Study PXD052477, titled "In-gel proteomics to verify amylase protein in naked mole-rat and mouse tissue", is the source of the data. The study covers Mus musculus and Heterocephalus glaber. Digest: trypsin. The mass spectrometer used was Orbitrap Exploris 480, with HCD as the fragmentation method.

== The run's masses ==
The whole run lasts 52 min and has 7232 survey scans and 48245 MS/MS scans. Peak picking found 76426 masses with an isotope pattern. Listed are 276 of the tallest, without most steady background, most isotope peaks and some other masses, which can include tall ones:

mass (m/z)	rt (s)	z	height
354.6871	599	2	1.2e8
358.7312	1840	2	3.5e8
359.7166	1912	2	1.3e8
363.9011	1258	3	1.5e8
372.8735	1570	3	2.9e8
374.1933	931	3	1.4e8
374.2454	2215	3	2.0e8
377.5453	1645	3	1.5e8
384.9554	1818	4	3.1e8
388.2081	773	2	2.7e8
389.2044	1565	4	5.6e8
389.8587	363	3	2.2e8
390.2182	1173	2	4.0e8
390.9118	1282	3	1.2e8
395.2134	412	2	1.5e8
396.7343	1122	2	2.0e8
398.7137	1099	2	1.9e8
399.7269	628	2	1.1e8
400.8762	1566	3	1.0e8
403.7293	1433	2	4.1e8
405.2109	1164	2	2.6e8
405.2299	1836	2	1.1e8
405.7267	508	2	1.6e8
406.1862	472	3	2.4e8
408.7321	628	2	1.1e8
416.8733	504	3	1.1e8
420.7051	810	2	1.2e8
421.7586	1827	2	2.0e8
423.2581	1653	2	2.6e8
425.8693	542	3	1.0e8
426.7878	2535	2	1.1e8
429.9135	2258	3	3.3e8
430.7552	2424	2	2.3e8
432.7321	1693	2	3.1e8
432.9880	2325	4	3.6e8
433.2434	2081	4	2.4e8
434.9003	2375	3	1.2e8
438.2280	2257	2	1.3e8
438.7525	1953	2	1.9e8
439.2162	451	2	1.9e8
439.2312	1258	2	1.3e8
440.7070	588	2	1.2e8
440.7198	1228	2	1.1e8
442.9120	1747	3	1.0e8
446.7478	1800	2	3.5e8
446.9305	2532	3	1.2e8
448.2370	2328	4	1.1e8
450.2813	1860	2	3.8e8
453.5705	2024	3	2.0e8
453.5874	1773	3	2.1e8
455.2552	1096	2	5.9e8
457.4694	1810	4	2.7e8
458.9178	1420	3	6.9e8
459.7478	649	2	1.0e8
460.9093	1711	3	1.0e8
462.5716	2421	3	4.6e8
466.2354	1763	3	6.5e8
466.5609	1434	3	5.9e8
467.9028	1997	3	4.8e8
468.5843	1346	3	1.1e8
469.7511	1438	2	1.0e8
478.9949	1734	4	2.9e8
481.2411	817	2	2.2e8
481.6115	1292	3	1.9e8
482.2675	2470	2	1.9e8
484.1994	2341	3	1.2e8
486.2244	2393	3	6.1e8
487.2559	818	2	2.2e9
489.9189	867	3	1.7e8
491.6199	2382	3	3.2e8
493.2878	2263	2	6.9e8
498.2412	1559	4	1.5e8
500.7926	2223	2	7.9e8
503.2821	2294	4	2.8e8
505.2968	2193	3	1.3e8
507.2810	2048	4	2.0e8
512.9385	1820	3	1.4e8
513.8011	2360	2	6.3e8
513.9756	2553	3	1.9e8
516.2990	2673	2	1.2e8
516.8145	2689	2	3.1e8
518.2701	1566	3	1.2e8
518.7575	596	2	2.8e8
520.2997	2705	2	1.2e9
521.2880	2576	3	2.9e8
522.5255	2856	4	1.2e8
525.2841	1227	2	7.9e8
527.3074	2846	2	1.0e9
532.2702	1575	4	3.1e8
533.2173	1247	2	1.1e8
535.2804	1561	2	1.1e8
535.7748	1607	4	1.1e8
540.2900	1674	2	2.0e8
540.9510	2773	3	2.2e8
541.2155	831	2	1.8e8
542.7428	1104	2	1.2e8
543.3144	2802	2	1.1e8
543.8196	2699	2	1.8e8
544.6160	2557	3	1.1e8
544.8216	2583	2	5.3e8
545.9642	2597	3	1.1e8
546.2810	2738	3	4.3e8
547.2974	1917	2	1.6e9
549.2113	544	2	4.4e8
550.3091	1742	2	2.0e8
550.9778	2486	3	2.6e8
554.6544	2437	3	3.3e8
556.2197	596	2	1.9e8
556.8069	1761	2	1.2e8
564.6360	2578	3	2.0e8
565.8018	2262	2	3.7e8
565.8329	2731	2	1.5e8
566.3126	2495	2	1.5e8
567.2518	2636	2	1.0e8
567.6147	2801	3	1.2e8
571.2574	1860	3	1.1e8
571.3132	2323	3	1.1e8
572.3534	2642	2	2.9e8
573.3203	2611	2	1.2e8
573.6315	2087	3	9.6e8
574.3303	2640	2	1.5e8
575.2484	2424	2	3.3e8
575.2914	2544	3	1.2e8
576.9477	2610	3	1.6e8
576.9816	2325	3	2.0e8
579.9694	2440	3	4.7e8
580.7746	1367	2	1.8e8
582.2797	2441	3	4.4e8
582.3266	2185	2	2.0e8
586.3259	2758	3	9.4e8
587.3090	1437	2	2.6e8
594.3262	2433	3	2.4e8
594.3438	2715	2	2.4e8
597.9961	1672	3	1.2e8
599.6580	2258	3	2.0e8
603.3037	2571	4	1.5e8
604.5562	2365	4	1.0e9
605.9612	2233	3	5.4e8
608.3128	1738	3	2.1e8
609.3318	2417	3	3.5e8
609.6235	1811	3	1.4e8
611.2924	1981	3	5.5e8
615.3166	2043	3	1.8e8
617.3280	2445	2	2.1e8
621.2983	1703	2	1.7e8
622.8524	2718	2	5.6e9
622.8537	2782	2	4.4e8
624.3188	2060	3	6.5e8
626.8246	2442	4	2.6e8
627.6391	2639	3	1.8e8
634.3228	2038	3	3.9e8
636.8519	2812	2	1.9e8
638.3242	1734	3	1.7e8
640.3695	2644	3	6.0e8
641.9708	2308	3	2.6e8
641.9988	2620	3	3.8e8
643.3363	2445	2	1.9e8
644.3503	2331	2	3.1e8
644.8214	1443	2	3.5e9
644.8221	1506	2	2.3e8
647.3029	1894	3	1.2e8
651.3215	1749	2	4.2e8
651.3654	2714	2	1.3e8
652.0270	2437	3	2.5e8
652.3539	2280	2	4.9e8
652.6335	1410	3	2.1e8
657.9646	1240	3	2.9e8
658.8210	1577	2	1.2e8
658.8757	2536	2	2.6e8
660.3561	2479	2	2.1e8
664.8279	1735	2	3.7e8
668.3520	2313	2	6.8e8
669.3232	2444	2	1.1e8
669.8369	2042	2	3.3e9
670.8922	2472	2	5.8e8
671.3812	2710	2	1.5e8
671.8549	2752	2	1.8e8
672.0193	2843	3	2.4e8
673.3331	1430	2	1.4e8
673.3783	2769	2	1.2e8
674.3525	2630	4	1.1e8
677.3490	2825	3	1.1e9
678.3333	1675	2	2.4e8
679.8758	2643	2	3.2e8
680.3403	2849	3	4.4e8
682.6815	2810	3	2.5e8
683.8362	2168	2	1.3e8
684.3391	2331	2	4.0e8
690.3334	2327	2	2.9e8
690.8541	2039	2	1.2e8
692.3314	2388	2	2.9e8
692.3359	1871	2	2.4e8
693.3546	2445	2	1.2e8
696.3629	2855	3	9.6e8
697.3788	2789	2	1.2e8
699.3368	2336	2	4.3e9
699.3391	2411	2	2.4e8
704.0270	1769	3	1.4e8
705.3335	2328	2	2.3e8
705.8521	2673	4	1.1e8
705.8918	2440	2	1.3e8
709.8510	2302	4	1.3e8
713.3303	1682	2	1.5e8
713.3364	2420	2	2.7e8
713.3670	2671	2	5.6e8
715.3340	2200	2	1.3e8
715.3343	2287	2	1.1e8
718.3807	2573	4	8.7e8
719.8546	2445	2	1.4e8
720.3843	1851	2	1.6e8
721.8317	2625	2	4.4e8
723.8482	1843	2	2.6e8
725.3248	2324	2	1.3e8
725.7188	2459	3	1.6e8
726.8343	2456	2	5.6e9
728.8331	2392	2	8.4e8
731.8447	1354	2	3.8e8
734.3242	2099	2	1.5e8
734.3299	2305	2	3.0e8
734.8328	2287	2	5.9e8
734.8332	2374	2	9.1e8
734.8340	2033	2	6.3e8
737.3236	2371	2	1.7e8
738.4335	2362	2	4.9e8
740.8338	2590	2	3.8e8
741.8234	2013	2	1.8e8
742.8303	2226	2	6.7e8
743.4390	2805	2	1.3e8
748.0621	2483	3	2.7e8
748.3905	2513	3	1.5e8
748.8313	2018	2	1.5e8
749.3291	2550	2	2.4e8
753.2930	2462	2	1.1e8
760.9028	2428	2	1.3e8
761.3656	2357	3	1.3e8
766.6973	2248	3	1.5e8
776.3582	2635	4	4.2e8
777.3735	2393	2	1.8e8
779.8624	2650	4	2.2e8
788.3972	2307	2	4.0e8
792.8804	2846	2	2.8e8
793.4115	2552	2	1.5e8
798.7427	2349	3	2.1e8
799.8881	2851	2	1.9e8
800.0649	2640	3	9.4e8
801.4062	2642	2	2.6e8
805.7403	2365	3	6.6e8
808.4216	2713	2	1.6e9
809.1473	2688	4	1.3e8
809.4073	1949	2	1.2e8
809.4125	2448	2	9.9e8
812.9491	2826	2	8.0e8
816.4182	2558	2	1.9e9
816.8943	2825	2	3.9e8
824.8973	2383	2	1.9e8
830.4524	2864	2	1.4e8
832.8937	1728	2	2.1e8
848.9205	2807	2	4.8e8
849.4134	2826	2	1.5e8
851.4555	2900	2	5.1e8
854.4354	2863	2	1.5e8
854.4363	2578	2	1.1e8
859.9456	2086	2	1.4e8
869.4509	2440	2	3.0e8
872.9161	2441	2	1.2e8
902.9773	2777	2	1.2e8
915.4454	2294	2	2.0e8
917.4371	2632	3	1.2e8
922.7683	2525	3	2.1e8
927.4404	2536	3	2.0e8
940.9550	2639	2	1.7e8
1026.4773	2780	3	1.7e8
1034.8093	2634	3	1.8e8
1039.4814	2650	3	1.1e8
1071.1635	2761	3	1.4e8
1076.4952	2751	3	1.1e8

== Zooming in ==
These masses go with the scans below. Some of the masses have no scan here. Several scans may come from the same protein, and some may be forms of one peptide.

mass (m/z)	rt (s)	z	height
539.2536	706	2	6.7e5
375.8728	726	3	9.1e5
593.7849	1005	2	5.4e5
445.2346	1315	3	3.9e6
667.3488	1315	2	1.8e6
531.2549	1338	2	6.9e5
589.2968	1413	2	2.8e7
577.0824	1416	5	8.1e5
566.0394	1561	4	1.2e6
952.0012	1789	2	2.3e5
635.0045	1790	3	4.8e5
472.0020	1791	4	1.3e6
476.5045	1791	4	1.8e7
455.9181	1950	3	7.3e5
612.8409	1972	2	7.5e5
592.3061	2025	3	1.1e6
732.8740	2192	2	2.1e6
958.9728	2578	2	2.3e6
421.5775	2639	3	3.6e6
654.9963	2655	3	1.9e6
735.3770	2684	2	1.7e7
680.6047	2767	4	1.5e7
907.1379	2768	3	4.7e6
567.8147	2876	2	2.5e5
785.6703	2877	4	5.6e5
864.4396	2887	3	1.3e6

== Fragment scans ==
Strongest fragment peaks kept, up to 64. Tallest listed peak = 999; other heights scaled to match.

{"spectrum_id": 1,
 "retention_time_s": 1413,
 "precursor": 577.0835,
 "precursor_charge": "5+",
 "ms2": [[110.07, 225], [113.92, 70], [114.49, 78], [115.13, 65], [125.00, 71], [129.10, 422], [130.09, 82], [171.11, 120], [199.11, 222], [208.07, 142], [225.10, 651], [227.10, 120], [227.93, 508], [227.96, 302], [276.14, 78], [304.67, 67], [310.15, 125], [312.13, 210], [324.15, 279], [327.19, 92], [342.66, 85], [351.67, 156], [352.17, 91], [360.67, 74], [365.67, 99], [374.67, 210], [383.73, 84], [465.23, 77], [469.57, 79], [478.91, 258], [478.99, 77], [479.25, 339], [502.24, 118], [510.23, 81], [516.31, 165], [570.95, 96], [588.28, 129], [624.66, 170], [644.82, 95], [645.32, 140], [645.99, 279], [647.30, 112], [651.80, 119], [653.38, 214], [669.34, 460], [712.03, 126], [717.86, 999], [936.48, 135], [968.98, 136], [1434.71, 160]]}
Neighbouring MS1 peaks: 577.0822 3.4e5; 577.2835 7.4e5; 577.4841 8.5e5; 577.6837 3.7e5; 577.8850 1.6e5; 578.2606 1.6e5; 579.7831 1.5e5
Putative peptide: SHSPTHTPTPEM(ox)KPPTEDELHQQIK
Conf.: fairly high
Annotated peaks: imm. H = 110.07, y1-H2O+ = 129.10, y1-NH3+ = 130.09, internal PT-CO = 171.11, internal PT = 199.11, b2+ = 225.10, internal PE = 227.10, internal M(ox)K = 276.14, b3+ = 312.13, b6++ = 324.15, y5++ = 327.19, b7-H2O++ = 365.67, b7++ = 374.67, y6++ = 383.73, y12+++ = 478.91, y12+++ iso1 = 479.25, b5+ = 510.23, y4+ = 516.31, y16+++ = 645.99, y5+ = 653.38, y11++ = 669.34, y18+++ = 712.03, y12++ = 717.86, y12+ = 1434.71

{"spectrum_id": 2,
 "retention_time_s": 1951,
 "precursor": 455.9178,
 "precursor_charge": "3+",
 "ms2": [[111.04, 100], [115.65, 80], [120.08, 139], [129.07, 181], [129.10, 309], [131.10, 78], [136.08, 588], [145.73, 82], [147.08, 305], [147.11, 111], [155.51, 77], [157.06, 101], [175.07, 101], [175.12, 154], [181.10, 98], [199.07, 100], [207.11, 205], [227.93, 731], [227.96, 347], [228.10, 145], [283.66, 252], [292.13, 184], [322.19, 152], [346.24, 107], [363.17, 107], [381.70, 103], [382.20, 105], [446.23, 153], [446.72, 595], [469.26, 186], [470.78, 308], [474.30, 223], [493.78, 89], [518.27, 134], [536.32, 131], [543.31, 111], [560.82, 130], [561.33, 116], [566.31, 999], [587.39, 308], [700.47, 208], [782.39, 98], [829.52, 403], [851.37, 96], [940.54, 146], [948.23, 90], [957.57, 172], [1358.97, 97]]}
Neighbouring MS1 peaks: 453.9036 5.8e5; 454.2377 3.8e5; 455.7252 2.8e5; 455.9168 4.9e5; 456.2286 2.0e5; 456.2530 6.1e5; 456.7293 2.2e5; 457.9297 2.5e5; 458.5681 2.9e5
Putative peptide: SSAYQELLQAKK
Conf.: high
Annotated peaks: y1-H2O+ = 129.10, imm. Y = 136.08, a2+ = 147.08, y1+ = 147.11, b2-H2O+ = 157.06, b2+ = 175.07, b3-H2O+ = 228.10, y3+ = 346.24, internal AYQ = 363.17, y4+ = 474.30, y9++ = 560.82, y5+ = 587.39, y6+ = 700.47, y7+ = 829.52, y8-NH3+ = 940.54, y8+ = 957.57

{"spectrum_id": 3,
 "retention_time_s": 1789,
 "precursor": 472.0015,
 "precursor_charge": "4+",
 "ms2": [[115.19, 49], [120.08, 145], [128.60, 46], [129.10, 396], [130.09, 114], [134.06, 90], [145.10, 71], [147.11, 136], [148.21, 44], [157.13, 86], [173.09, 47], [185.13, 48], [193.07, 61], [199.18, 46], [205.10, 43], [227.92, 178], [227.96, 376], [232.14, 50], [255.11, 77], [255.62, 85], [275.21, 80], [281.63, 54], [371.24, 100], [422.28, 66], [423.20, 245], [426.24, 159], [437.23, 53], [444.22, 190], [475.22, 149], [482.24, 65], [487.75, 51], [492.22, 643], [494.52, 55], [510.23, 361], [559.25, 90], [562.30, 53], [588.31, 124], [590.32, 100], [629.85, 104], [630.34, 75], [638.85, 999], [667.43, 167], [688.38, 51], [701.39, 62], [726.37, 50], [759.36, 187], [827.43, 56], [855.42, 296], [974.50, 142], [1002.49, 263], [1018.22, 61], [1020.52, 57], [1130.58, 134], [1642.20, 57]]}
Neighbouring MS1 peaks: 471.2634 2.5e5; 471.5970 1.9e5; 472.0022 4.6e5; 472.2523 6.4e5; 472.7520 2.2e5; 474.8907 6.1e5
Putative peptide: QSGPAS(-h2o)VPLRTEEEFKK
Conf.: low
Close rivals: QS(-h2o)GPASVPLRTEEEFKK - very low
The site of the modification is ambiguous.
Annotated peaks, taking the likeliest candidate: imm. F = 120.08, y1-H2O+ = 129.10, y1-NH3+ = 130.09, y1+ = 147.11, b3-H2O+ = 255.11, y2+ = 275.21, internal LRT = 371.24, y3+ = 422.28, b5-H2O+ = 423.20, y10+++ = 426.24, a6+ = 482.24, b6-H2O+ = 492.22, b6+ = 510.23, y9++ = 590.32, y10-H2O++ = 629.85, y10-NH3++ = 630.34, y10++ = 638.85, y11++ = 688.38

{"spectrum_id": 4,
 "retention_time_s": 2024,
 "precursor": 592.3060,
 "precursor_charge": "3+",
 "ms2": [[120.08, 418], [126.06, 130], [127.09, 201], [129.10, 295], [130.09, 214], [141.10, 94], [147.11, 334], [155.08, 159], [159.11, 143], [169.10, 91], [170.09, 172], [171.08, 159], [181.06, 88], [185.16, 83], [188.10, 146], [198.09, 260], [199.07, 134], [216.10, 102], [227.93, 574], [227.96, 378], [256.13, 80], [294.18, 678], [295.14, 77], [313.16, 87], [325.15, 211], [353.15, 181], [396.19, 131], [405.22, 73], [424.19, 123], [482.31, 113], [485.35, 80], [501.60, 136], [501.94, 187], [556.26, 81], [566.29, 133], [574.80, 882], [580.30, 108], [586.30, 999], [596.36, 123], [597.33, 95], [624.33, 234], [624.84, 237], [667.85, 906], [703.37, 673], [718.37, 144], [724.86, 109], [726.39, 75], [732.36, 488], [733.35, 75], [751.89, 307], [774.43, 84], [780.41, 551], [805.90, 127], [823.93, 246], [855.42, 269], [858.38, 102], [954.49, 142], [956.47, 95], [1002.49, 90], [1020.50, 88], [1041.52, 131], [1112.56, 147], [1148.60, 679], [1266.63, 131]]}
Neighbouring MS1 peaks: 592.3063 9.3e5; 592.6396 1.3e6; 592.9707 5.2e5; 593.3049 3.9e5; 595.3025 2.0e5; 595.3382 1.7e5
Putative peptide: QSGPASVPLRTEEEFK
Conf.: high
Annotated peaks: imm. F = 120.08, internal GP-CO = 127.09, y1-H2O+ = 129.10, y1-NH3+ = 130.09, internal PA-CO = 141.10, y1+ = 147.11, internal GP = 155.08, internal PA = 169.10, a2+ = 188.10, b2-H2O+ = 198.09, b2-NH3+ = 199.07, b2+ = 216.10, internal PAS = 256.13, y2+ = 294.18, b4-NH3+ = 353.15, y3-H2O+ = 405.22, b5-NH3+ = 424.19, y13+++ = 501.60, y13+++ iso1 = 501.94, y9-NH3++ = 566.29, y9++ = 574.80, p-H2O+++ = 586.30, internal PLRTE = 597.33, y10++ = 624.33, y10++ iso1 = 624.84, y11++ = 667.85, y12++ = 703.37, b14-H2O++ = 732.36, y13++ = 751.89, y14++ = 780.41, b15-H2O++ = 805.90, y15++ = 823.93, y9+ = 1148.60

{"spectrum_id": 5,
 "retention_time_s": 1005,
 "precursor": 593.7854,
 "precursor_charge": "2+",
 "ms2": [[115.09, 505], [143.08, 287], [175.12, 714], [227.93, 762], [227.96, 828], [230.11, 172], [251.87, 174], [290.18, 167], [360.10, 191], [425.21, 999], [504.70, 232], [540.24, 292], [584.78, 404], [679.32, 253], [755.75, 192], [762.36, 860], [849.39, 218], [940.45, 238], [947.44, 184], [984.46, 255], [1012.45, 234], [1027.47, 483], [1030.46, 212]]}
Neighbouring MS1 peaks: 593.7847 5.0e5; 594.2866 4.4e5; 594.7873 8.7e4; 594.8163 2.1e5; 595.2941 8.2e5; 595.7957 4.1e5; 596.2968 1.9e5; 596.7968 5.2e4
Putative peptide: AASNFRDSYR
Conf.: fairly high
Annotated peaks: a2+ = 115.09, b2+ = 143.08, y1+ = 175.12, b3+ = 230.11, y3+ = 425.21, y4+ = 540.24, p-H2O++ = 584.78, y5-NH3+ = 679.32, b7+ = 762.36, b8+ = 849.39, y7-NH3+ = 940.45, a9+ = 984.46, b9+ = 1012.45, y8-NH3+ = 1027.47

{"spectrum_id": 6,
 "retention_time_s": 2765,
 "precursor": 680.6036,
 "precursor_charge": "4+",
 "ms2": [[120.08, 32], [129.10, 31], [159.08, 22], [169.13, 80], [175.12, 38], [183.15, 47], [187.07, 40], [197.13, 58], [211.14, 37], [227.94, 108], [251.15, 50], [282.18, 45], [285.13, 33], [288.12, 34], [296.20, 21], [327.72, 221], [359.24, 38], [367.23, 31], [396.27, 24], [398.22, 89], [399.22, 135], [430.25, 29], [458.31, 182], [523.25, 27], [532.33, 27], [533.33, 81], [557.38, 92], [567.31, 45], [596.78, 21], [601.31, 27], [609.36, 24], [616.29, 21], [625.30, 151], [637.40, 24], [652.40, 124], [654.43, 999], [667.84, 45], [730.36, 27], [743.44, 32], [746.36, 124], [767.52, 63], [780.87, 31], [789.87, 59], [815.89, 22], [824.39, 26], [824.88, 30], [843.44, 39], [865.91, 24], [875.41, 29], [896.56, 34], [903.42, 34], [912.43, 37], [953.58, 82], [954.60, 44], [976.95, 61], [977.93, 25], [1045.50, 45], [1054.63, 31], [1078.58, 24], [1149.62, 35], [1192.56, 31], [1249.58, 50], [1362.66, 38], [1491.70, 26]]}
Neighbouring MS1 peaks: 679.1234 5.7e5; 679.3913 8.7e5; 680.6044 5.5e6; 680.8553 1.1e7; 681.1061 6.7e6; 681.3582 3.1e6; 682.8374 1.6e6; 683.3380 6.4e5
Putative peptide: KTFSHELSDFGLESSTGEIPVVAIR
Conf.: high
Annotated peaks: imm. F = 120.08, internal TG = 159.08, internal PV-CO = 169.13, y1+ = 175.12, internal IP-CO = 183.15, internal GE = 187.07, internal PV = 197.13, internal IP = 211.14, internal TGE = 288.12, internal PVV = 296.20, y6++ = 327.72, y3+ = 359.24, internal PVVA = 367.23, y4+ = 458.31, b9++ = 523.25, y5+ = 557.38, b10++ = 596.78, b5+ = 601.31, b11-H2O++ = 616.29, b11++ = 625.30, y6-NH3+ = 637.40, y6+ = 654.43, b6+ = 730.36, b13++ = 746.36, y7+ = 767.52, b14-H2O++ = 780.87, b14++ = 789.87, b15-H2O++ = 824.39, b15-NH3++ = 824.88, b7+ = 843.44, b16-NH3++ = 875.41, y8+ = 896.56, b17-H2O++ = 903.42, b17++ = 912.43, y9+ = 953.58, b18++ = 976.95, b9+ = 1045.50, y10+ = 1054.63, b10+ = 1192.56, b11+ = 1249.58, b12+ = 1362.66, b13+ = 1491.70

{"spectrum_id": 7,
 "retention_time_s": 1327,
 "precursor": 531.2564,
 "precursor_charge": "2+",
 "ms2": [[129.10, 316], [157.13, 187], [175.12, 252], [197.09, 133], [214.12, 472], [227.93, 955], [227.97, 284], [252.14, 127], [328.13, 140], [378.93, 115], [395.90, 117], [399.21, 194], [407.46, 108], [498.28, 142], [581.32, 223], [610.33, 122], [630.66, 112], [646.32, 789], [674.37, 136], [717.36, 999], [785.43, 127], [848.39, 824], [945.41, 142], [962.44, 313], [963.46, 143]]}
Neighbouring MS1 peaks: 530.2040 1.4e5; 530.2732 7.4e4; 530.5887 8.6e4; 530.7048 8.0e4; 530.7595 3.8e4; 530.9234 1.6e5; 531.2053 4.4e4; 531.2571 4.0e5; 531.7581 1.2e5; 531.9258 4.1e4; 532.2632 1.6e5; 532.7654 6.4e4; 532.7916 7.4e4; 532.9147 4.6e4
Putative peptide: VNMADEVQR
Conf.: high
Annotated peaks: y1+ = 175.12, b2-NH3+ = 197.09, b2+ = 214.12, b3-NH3+ = 328.13, y5+ = 646.32, y6+ = 717.36, y7+ = 848.39, y8-NH3+ = 945.41, y8+ = 962.44

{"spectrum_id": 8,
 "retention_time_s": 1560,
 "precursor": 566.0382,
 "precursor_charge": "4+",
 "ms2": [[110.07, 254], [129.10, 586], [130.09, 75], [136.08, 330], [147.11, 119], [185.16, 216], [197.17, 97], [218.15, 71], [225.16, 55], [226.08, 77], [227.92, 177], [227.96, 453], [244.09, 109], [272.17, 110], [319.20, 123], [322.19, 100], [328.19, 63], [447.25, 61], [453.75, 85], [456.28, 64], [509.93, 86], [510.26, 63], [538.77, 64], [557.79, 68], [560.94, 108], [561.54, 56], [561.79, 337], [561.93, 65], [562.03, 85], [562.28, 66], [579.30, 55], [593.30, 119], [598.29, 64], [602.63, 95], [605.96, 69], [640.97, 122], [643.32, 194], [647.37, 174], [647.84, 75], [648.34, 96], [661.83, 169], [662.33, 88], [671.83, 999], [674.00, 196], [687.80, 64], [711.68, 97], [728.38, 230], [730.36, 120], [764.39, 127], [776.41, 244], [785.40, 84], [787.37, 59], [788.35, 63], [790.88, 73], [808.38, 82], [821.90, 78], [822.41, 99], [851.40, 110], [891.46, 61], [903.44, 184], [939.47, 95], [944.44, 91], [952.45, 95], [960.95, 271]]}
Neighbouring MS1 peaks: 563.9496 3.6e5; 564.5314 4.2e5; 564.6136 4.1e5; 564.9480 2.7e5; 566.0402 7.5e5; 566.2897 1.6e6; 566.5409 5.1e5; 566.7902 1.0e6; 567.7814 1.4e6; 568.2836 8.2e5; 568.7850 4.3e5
Putative peptide: KLVDYDSARHHYESLQTAK
Conf.: high
Annotated peaks: imm. H = 110.07, y1-H2O+ = 129.10, y1-NH3+ = 130.09, imm. Y = 136.08, y1+ = 147.11, y2+ = 218.15, b2-NH3+ = 225.16, y3+ = 319.20, internal LVD = 328.19, y4+ = 447.25, b4+ = 456.28, y13+++ = 509.93, y9++ = 538.77, p-H2O++++ = 561.54, p-NH3++++ = 561.79, b10++ = 593.30, y15+++ = 602.63, y16+++ = 640.97, y6+ = 647.37, b11++ = 661.83, y17+++ = 674.00, y18+++ = 711.68, y13++ = 764.39, y7+ = 776.41, y14++ = 821.90, y14++ iso1 = 822.41, b14++ = 851.40, y15++ = 903.44, y8+ = 939.47, y16++ = 960.95

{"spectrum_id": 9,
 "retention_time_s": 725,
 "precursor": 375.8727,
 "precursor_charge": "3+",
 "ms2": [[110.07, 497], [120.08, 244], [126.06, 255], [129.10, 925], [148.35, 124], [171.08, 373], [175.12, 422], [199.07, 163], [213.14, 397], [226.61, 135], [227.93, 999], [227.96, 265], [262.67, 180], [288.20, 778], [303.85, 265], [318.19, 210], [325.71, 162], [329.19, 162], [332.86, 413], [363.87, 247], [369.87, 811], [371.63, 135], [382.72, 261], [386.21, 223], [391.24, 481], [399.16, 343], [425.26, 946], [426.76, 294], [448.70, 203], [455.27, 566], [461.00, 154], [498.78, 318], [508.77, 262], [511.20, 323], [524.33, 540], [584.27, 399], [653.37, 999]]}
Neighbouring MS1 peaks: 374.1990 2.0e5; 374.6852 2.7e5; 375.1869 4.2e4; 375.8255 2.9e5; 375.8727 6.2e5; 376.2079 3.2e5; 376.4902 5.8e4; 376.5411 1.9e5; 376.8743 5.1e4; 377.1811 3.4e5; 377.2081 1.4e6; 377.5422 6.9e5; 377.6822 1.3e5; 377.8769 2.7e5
Putative peptide: ESGAKEVHIR
Conf.: high
Annotated peaks: imm. H = 110.07, y1+ = 175.12, b2-H2O+ = 199.07, y3++ = 213.14, y4++ = 262.67, y2+ = 288.20, y8+++ = 303.85, y9+++ = 332.86, p-H2O+++ = 369.87, y6-NH3++ = 382.72, internal GAKE = 386.21, y6++ = 391.24, y3+ = 425.26, y7++ = 426.76, y8++ = 455.27, y9++ = 498.78, y4+ = 524.33, b6-H2O+ = 584.27, y5+ = 653.37

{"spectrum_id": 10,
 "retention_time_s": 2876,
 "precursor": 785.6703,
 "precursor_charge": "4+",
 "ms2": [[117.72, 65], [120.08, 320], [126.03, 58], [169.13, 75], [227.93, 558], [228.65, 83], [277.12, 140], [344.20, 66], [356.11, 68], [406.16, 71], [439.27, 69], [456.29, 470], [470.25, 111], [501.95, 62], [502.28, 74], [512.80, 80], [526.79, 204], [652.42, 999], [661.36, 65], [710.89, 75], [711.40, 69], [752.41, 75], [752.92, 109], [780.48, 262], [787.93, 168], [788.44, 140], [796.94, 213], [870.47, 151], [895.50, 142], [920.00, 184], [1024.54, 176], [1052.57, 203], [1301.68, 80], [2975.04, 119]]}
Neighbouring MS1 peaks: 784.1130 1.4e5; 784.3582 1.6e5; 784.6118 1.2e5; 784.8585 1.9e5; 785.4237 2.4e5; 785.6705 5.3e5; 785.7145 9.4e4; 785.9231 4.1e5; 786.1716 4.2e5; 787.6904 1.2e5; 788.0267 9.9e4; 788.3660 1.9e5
Putative peptide: TKHKSEVEIPATVTAFVFEEDGAPVPALR at M+1
Conf.: fairly high
Annotated peaks: imm. F = 120.08, y4++ = 228.65, internal FE = 277.12, internal FEE = 406.16, y4-NH3+ = 439.27, y4+ = 456.29, b8++ = 470.25, b9++ = 526.79, y6+ = 652.42, b12++ = 661.36, b13++ = 710.89, b14-H2O++ = 752.41, b14-H2O++ iso1 = 752.92, y8+ = 780.48, b15-H2O++ = 787.93, b15++ = 796.94, b16++ = 870.47, y9+ = 895.50, b17++ = 920.00, y10+ = 1024.54, b9+ = 1052.57

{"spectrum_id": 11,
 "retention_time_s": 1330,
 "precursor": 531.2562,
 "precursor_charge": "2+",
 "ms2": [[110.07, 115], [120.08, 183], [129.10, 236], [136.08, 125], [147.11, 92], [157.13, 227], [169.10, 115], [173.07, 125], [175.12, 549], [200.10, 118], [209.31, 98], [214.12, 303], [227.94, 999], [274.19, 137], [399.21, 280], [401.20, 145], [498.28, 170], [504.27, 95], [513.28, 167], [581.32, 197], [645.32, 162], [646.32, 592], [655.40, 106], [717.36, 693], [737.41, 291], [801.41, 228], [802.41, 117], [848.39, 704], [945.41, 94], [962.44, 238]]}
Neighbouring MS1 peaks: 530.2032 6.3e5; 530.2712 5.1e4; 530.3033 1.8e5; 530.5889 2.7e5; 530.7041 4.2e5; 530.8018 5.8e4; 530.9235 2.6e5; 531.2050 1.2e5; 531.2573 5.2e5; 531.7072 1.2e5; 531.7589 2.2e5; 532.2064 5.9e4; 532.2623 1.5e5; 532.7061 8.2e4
The same precursor as scan 7 and at about the same time. Shared peaks include scan 7's b2+, y1+, y5+, y6+, y7+ and y8+.
Putative peptide: VNMADEVQR
Conf.: high
Annotated peaks: y1+ = 175.12, b2+ = 214.12, y4-H2O+ = 513.28, y5+ = 646.32, y6+ = 717.36, y7+ = 848.39, y8-NH3+ = 945.41, y8+ = 962.44

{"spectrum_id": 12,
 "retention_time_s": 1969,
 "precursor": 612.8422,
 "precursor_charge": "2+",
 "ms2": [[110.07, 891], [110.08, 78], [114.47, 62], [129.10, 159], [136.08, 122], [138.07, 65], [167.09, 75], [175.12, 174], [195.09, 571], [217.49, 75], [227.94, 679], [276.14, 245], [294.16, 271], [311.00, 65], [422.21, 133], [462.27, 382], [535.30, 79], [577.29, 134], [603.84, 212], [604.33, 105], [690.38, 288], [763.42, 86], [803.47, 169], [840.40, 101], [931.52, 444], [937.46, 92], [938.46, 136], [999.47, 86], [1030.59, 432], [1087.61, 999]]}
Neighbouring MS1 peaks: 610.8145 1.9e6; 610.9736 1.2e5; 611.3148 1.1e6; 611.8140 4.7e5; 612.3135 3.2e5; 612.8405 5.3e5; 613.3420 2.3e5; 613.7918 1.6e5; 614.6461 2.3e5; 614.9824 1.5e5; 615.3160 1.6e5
Putative peptide: HGVQILDTVSR
Conf.: high
Annotated peaks: imm. H = 110.07, a2+ = 167.09, y1+ = 175.12, b2+ = 195.09, b3-H2O+ = 276.14, b3+ = 294.16, b4+ = 422.21, y4+ = 462.27, b5+ = 535.30, y5+ = 577.29, p-H2O++ = 603.84, p-NH3++ = 604.33, y6+ = 690.38, b7+ = 763.42, y7+ = 803.47, y8+ = 931.52, y9+ = 1030.59, y10+ = 1087.61

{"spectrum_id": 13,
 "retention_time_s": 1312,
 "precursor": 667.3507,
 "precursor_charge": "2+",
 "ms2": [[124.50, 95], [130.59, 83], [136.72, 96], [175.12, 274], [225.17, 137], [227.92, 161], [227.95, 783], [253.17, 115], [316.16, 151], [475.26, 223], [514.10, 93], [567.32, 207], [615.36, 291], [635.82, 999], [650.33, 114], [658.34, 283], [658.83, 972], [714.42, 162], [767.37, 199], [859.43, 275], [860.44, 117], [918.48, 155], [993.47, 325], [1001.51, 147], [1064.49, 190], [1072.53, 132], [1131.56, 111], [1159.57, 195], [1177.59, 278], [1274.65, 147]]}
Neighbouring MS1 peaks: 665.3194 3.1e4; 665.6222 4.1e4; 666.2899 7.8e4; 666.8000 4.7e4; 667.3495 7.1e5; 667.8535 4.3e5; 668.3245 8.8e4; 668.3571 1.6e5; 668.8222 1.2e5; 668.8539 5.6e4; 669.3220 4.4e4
Putative peptide: RLAPEYEAAASR
Conf.: high
Annotated peaks: y1+ = 175.12, b2-NH3+ = 253.17, y3-NH3+ = 316.16, y5+ = 475.26, b5+ = 567.32, p-H2O++ = 658.34, p-NH3++ = 658.83, y7+ = 767.37, b7+ = 859.43, y9+ = 993.47, b9+ = 1001.51, y10+ = 1064.49, b10+ = 1072.53, b11+ = 1159.57, y11+ = 1177.59

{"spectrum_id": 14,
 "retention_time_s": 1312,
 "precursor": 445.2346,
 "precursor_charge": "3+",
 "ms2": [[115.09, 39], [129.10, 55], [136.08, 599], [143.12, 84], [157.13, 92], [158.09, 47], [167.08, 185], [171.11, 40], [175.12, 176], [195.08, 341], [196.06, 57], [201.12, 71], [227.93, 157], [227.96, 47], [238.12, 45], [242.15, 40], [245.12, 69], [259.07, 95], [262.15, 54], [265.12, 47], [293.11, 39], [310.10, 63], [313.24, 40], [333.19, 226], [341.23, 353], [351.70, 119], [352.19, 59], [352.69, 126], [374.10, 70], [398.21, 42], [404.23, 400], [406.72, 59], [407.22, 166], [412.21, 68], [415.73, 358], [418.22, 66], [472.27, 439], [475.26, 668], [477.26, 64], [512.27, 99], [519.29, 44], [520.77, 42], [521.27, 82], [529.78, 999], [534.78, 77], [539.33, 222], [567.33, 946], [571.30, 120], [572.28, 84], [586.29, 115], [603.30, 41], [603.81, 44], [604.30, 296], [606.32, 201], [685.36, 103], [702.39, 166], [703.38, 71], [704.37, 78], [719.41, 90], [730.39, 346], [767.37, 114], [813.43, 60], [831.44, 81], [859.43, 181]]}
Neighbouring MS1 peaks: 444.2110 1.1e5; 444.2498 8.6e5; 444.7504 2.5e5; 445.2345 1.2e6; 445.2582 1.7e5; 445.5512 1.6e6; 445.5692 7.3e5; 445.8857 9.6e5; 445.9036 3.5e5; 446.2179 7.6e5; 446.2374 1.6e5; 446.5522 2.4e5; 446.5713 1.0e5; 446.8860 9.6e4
Same neutral mass as scan 13, at another charge and at about the same time. Recurring here: scan 13's b5+, b7+, y1+, y5+ and y7+.
Putative peptide: RLAPEYEAAASR
Conf.: high
Annotated peaks: imm. Y = 136.08, y1-NH3+ = 158.09, y1+ = 175.12, y2-NH3+ = 245.12, y2+ = 262.15, internal EY-CO = 265.12, internal EY = 293.11, a3+ = 313.24, y3+ = 333.19, b3+ = 341.23, y4+ = 404.23, y5+ = 475.26, a5+ = 539.33, b5+ = 567.33, y6-H2O+ = 586.29, y6+ = 604.30, a6+ = 702.39, b6+ = 730.39, y7+ = 767.37, a7+ = 831.44, b7+ = 859.43

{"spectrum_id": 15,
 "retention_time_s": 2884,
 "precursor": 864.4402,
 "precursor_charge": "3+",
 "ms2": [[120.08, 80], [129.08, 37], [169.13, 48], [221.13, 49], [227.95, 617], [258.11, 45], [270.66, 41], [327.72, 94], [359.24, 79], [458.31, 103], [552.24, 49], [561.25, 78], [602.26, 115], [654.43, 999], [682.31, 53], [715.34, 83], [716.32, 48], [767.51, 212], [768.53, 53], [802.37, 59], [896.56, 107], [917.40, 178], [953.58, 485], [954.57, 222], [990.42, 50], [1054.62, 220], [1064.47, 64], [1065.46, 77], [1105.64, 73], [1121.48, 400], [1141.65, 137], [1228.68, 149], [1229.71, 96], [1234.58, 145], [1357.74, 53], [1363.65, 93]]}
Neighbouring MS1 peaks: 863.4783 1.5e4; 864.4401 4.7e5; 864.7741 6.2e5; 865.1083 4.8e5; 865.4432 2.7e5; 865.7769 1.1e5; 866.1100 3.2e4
Against scan 6, the neutral mass is about 128.09 Da lighter. Recurring here: scan 6's y3+, y4+, y6+, y6++, y7+, y8+, y9+ and y10+. Shifted by that mass: that scan's b6+ to 602.26 (b5+ here), b7+ to 715.34 (b6+ here), b9+ to 917.40 (b8+ here), b10+ to 1064.47 (b9+ here), b11+ to 1121.48 (b10+ here).
Putative peptide: TFSHELSDFGLESSTGEIPVVAIR
Conf.: high
Annotated peaks: imm. F = 120.08, a2+ = 221.13, y6++ = 327.72, y3+ = 359.24, y4+ = 458.31, b10-H2O++ = 552.24, b10++ = 561.25, b5+ = 602.26, y6+ = 654.43, b12++ = 682.31, b6+ = 715.34, y7+ = 767.51, b7+ = 802.37, y8+ = 896.56, b8+ = 917.40, y9+ = 953.58, y10+ = 1054.62, b9+ = 1064.47, b10+ = 1121.48, y11+ = 1141.65, y12+ = 1228.68, b11+ = 1234.58, y13+ = 1357.74

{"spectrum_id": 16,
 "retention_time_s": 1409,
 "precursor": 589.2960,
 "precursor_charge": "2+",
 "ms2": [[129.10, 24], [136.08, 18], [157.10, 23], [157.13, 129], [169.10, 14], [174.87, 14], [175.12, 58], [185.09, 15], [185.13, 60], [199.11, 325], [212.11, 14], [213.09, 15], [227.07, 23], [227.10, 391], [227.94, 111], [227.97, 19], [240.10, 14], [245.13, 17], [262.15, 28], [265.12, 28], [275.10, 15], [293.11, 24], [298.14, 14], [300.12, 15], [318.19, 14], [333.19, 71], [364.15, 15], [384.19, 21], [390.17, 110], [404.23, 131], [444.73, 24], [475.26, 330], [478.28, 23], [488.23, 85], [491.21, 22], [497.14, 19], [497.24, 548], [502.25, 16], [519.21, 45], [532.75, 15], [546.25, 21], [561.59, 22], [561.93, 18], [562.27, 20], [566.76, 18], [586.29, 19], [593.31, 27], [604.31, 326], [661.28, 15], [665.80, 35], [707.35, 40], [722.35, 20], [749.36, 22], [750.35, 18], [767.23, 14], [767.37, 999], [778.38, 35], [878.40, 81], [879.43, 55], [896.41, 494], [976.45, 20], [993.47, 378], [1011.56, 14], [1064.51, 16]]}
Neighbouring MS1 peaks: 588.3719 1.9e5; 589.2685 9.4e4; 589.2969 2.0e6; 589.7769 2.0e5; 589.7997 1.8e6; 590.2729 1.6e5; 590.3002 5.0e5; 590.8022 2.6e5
Relative to scan 14, the neutral mass is about 156.10 Da lighter. Shared peaks include scan 14's y1+, y2+, y3+, y4+, y5+, y6+ and y7+. Shifted by that mass: that scan's b3+ to 185.13 (b2+ here).
Putative peptide: LAPEYEAAASR
Conf.: high
Annotated peaks: imm. Y = 136.08, a2+ = 157.13, internal AP = 169.10, y1+ = 175.12, b2+ = 185.13, internal PE-CO = 199.11, internal PE = 227.10, y2-NH3+ = 245.13, y2+ = 262.15, internal EY-CO = 265.12, internal EY-H2O = 275.10, internal EY = 293.11, y3+ = 333.19, internal YEA = 364.15, y7++ = 384.19, internal PEY = 390.17, y4+ = 404.23, y5+ = 475.26, y9-H2O++ = 488.23, y9++ = 497.24, internal PEYE = 519.21, y10++ = 532.75, y6-H2O+ = 586.29, y6+ = 604.31, internal PEYEAA = 661.28, y7-H2O+ = 749.36, y7+ = 767.37, y8-H2O+ = 878.40, y8+ = 896.41, y9+ = 993.47, y10+ = 1064.51

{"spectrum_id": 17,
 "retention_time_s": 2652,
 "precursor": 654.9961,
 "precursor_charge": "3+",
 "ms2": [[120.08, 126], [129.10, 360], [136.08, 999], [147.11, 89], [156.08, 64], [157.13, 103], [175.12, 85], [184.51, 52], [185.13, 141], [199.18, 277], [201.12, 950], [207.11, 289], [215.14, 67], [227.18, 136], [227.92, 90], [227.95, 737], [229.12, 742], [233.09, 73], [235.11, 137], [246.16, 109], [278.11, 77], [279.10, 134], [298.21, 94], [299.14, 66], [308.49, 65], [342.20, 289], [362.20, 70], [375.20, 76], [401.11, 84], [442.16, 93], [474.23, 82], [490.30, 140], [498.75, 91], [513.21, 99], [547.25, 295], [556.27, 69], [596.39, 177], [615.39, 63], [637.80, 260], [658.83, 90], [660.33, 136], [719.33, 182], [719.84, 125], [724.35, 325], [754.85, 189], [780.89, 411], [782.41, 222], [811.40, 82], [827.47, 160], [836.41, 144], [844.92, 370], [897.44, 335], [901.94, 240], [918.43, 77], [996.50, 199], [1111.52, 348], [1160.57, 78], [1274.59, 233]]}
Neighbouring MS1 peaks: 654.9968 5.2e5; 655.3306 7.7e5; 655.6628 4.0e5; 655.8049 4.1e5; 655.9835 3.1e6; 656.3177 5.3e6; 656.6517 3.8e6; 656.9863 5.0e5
Putative peptide: DLLIAYYDVDYEKNTK
Conf.: high
Annotated peaks: y1-H2O+ = 129.10, imm. Y = 136.08, y1+ = 147.11, internal IA-CO = 157.13, internal IA = 185.13, internal LL-CO = 199.18, a2+ = 201.12, internal AY-CO = 207.11, internal LL = 227.18, b2+ = 229.12, internal AY = 235.11, internal YD = 279.10, internal LIA = 298.21, b3+ = 342.20, y3+ = 362.20, internal YYD = 442.16, y4+ = 490.30, y8++ = 498.75, y9++ = 556.27, y10++ = 637.80, y11++ = 719.33, y12++ = 754.85, y6+ = 782.41, y13++ = 811.40, y7+ = 897.44, y8+ = 996.50, y9+ = 1111.52, y10+ = 1274.59

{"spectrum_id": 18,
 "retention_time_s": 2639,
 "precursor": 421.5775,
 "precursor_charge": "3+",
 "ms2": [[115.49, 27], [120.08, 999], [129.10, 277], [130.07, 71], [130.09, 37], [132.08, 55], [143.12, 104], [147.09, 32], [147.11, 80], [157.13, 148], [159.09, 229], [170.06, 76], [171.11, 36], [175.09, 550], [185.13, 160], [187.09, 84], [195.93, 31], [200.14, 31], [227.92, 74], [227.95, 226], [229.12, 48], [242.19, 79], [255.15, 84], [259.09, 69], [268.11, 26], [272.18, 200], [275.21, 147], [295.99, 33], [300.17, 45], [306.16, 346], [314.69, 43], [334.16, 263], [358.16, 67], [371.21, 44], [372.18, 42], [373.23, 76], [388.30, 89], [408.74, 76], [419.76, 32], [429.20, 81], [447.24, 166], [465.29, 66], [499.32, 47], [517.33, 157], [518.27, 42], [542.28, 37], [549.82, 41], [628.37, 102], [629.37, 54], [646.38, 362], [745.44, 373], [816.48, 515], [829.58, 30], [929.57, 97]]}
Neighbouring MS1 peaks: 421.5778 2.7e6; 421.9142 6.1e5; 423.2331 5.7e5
Putative peptide: FWLAVEELKK
Conf.: high
Annotated peaks: imm. F = 120.08, y1-H2O+ = 129.10, y1-NH3+ = 130.09, internal AV-CO = 143.12, y1+ = 147.11, internal LA-CO = 157.13, imm. W = 159.09, internal AV = 171.11, internal LA = 185.13, internal VE = 229.12, internal LK = 242.19, internal EE = 259.09, internal WL-CO = 272.18, y2+ = 275.21, internal WL = 300.17, a2+ = 306.16, y5-H2O++ = 314.69, b2+ = 334.16, internal VEE = 358.16, internal EEL = 372.18, y6++ = 373.23, y3+ = 388.30, y7++ = 408.74, internal AVEE = 429.20, b3+ = 447.24, y8++ = 465.29, y4-H2O+ = 499.32, y4+ = 517.33, b4+ = 518.27, y9-NH3++ = 549.82, y5-H2O+ = 628.37, y5+ = 646.38, y6+ = 745.44, y7+ = 816.48, y8+ = 929.57

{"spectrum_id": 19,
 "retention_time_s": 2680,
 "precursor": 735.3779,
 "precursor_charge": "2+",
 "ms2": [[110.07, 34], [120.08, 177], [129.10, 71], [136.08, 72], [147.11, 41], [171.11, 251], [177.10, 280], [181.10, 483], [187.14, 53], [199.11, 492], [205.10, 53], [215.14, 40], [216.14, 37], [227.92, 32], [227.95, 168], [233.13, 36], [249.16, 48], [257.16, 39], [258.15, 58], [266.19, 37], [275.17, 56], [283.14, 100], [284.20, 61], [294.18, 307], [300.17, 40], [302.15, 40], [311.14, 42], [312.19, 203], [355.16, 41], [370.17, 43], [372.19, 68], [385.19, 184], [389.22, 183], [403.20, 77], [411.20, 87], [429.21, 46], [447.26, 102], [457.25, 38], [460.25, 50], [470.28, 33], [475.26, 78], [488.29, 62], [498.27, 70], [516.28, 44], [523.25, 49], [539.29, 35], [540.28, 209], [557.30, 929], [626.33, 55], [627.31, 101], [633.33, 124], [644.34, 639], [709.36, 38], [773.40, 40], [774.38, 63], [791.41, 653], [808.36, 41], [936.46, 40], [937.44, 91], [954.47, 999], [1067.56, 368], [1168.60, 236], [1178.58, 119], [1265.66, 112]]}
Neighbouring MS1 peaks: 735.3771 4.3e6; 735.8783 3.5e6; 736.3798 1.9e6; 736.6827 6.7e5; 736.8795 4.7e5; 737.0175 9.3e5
Putative peptide: GFPTIYFSPANQK
Conf.: high
Annotated peaks: imm. F = 120.08, y1-H2O+ = 129.10, imm. Y = 136.08, y1+ = 147.11, internal PT-CO = 171.11, a2+ = 177.10, internal PT-H2O = 181.10, internal TI-CO = 187.14, internal PT = 199.11, b2+ = 205.10, internal TI = 215.14, y2-H2O+ = 257.16, y2-NH3+ = 258.15, y2+ = 275.17, internal PAN = 283.14, internal PTI-H2O = 294.18, b3+ = 302.15, internal YF = 311.14, internal PTI = 312.19, internal SPAN = 370.17, y3-NH3+ = 372.19, b4-H2O+ = 385.19, y3+ = 389.22, b4+ = 403.20, internal PANQ = 411.20, y4+ = 460.25, internal PTIY = 475.26, a5+ = 488.29, b5+ = 516.28, y5-NH3+ = 540.28, y5+ = 557.30, y6-H2O+ = 626.33, y6-NH3+ = 627.31, y11++ = 633.33, y6+ = 644.34, internal PTIYFS = 709.36, y7-H2O+ = 773.40, y7-NH3+ = 774.38, y7+ = 791.41, y8-H2O+ = 936.46, y8-NH3+ = 937.44, y8+ = 954.47, y9+ = 1067.56, y10+ = 1168.60, y11+ = 1265.66

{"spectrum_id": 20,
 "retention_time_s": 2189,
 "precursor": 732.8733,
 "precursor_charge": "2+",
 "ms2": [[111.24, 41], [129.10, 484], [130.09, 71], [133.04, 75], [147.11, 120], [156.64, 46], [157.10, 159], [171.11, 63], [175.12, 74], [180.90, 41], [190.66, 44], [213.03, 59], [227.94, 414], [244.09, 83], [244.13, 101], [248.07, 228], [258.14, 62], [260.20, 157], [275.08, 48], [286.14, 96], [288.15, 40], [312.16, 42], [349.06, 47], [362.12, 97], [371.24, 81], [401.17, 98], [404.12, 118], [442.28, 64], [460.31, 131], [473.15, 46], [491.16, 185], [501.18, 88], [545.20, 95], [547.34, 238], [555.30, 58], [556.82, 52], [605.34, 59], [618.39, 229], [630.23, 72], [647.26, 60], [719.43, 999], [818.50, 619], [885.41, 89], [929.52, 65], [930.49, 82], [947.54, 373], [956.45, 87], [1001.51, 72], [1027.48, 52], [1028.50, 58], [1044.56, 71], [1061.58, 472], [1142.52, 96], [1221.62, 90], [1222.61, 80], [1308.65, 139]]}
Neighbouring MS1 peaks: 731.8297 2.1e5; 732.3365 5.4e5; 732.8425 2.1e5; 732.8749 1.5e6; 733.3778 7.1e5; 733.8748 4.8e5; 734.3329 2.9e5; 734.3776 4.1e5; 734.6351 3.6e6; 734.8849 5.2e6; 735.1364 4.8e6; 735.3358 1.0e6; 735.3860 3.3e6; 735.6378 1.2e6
Putative peptide: GVSC(cam)NEVTASSLIK
Conf.: high
Annotated peaks: a2+ = 129.10, y1-NH3+ = 130.09, imm. C(cam) = 133.04, y1+ = 147.11, b2+ = 157.10, internal NE = 244.09, b3+ = 244.13, internal SC(cam) = 248.07, y2+ = 260.20, internal C(cam)N = 275.08, internal SSL = 288.15, internal SC(cam)N = 362.12, internal C(cam)NE = 404.12, y4+ = 460.31, internal SC(cam)NE = 491.16, b5-NH3+ = 501.18, y5+ = 547.34, y6+ = 618.39, b6-NH3+ = 630.23, b6+ = 647.26, y7+ = 719.43, y8+ = 818.50, y9-H2O+ = 929.52, y9+ = 947.54, y10-NH3+ = 1044.56, y10+ = 1061.58, y11+ = 1221.62, y12+ = 1308.65

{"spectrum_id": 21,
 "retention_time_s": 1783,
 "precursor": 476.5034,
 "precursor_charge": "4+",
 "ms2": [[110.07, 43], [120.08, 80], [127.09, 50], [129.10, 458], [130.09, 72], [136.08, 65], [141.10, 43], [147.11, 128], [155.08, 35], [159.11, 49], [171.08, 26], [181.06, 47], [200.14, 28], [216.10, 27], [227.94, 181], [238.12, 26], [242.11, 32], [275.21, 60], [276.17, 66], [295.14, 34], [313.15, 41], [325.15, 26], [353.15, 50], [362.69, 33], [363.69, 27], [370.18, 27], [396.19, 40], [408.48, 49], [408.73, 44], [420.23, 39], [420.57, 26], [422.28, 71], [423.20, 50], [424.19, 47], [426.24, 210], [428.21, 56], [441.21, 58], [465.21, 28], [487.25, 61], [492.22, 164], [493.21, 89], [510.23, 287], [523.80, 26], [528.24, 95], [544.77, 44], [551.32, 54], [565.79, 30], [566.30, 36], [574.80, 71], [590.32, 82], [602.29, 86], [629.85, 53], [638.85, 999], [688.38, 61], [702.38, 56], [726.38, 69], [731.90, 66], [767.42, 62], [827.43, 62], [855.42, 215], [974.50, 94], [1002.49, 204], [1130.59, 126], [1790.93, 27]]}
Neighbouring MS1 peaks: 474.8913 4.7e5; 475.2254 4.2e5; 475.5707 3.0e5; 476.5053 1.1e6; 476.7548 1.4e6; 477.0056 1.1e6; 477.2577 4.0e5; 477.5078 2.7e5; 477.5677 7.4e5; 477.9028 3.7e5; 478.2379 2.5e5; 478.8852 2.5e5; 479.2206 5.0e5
Against scan 4, this peptide measures about 128.09 Da heavier. The peaks in common include that scan's b2+ and y1+. Shifted by that mass, divided by the ion's charge: scan 4's y2+ to 422.28 (y3+ here), y9++ to 638.85 (y10++ here), y10++ to 688.38 (y11++ here), y11++ to 731.90 (y12++ here), y12++ to 767.42 (y13++ here).
Putative peptide: QSGPASVPLRTEEEFKK
Conf.: high
Annotated peaks: imm. F = 120.08, internal GP-CO = 127.09, y1-H2O+ = 129.10, y1-NH3+ = 130.09, y1+ = 147.11, internal GP = 155.08, b2+ = 216.10, internal SGP = 242.11, y2+ = 275.21, internal FK = 276.17, internal SGPA = 313.15, b4-NH3+ = 353.15, b4+ = 370.18, y14++++ = 408.48, y14++++ iso1 = 408.73, y3+ = 422.28, b5-H2O+ = 423.20, y10+++ = 426.24, b5+ = 441.21, b6-H2O+ = 510.23, b6+ = 528.24, y4+ = 551.32, y9++ = 590.32, y10-H2O++ = 629.85, y10++ = 638.85, y11++ = 688.38, internal PLRTEE = 726.38, y12++ = 731.90, y13++ = 767.42

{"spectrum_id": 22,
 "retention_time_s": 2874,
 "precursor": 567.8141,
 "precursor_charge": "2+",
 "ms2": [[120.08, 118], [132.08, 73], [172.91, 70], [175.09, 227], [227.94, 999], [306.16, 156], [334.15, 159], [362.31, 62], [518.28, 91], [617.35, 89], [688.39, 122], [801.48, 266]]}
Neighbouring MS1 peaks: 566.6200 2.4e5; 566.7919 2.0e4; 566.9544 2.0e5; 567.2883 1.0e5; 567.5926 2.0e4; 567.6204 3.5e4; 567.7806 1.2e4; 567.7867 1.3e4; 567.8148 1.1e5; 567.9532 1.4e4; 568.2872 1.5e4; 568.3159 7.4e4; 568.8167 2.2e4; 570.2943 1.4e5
Compared with scan 18, this peptide measures about 128.10 Da lighter. The peaks in common include that scan's b2+ and b4+. Shifted by that mass: that scan's y7+ to 688.39 (y6+ here), y8+ to 801.48 (y7+ here).
Putative peptide: FWLAVEELK
Conf.: high
Annotated peaks: imm. F = 120.08, a2+ = 306.16, b2+ = 334.15, b4+ = 518.28, b5+ = 617.35, y6+ = 688.39, y7+ = 801.48

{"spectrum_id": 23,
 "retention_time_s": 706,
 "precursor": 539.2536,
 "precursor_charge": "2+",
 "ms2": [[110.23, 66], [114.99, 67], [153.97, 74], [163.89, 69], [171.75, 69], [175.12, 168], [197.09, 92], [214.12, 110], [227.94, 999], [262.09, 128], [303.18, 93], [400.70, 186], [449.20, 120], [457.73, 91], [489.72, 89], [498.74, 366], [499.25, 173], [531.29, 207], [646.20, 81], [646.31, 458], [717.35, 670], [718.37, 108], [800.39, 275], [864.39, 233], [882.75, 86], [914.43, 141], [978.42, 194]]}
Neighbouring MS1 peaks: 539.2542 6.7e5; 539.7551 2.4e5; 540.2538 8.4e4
Compared with scan 7, this peptide measures about 15.99 Da heavier. The peaks in common include that scan's b2+, y1+, y5+ and y6+. Moved by the same mass: that scan's y7+ to 864.39, y8+ to 978.42.
Putative peptide: VNM(ox)ADEVQR
Conf.: high
Annotated peaks: y1+ = 175.12, b2-NH3+ = 197.09, b2+ = 214.12, internal NM(ox) = 262.09, y2+ = 303.18, y8++ = 489.72, y4+ = 531.29, y5+ = 646.31, y6+ = 717.35, y7-CH4SO+ = 800.39, y7+ = 864.39, y8+ = 978.42

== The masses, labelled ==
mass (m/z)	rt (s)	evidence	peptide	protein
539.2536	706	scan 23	VNM(ox)ADEVQR	Add2
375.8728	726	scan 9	ESGAKEVHIR	Ppat
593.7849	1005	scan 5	AASNFRDSYR	Protein disulfide-isomerase (G5BM53)
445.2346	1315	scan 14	RLAPEYEAAASR	Protein disulfide-isomerase (G5BM53)
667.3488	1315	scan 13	RLAPEYEAAASR	Protein disulfide-isomerase (G5BM53)
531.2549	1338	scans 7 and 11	VNMADEVQR	Add2
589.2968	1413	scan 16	LAPEYEAAASR	Protein disulfide-isomerase (G5BM53)
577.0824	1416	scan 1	SHSPTHTPTPEM(ox)KPPTEDELHQQIK	Regulator of G-protein signaling 7 (G5BGU2)
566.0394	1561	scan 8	KLVDYDSARHHYESLQTAK	Bin1
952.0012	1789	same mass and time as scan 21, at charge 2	QSGPASVPLRTEEEFKK	Protein disulfide-isomerase (G5BM53)
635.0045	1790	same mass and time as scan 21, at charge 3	QSGPASVPLRTEEEFKK	Protein disulfide-isomerase (G5BM53)
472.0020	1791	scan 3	QSGPAS(-h2o)VPLRTEEEFKK (site uncertain)	Protein disulfide-isomerase (G5BM53)
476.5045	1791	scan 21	QSGPASVPLRTEEEFKK	Protein disulfide-isomerase (G5BM53)
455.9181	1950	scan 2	SSAYQELLQAKK	Regulator of G-protein signaling 7 (G5BGU2)
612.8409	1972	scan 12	HGVQILDTVSR	Ppat
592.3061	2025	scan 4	QSGPASVPLRTEEEFK	Protein disulfide-isomerase (G5BM53)
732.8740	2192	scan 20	GVSC(cam)NEVTASSLIK	Add2
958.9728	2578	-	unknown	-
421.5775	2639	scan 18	FWLAVEELKK	Regulator of G-protein signaling 7 (G5BGU2)
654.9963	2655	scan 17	DLLIAYYDVDYEKNTK	Protein disulfide-isomerase (G5BM53)
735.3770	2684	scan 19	GFPTIYFSPANQK	Protein disulfide-isomerase (G5BM53)
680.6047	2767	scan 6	KTFSHELSDFGLESSTGEIPVVAIR	Protein disulfide-isomerase (G5BM53)
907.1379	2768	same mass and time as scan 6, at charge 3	KTFSHELSDFGLESSTGEIPVVAIR	Protein disulfide-isomerase (G5BM53)
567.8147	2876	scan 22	FWLAVEELK	Regulator of G-protein signaling 7 (G5BGU2)
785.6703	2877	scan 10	TKHKSEVEIPATVTAFVFEEDGAPVPALR at M+1	Add2
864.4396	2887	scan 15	TFSHELSDFGLESSTGEIPVVAIR	Protein disulfide-isomerase (G5BM53)

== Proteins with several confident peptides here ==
- Scans 1, 2, 18 and 22: 4 peptides of Regulator of G-protein signaling 7 (GW7_20225, G5BGU2, Heterocephalus glaber). These scans cover residues 213-237, 336-345 and 415-426 of its 469 residues.
- Scans 3, 4, 5, 6, 13, 14, 15, 16, 17, 19 and 21: 9 peptides of Protein disulfide-isomerase (GW7_18775, G5BM53, Heterocephalus glaber). These scans cover residues 62-73, 131-147, 174-183, 259-274, 305-329 and 449-461 of its 505 residues.
- Scans 7, 10, 11, 20 and 23: 3 peptides of Beta-adducin isoform X1 (Add2, A0AAX6PF36, Heterocephalus glaber). These scans cover residues 174-187, 392-420 and 443-451 of its 735 residues.
- Scans 9 and 12: 2 peptides of Amidophosphoribosyltransferase (Ppat, A0AAX6PEJ5, Heterocephalus glaber). These scans cover residues 261-271 and 407-416 of its 517 residues.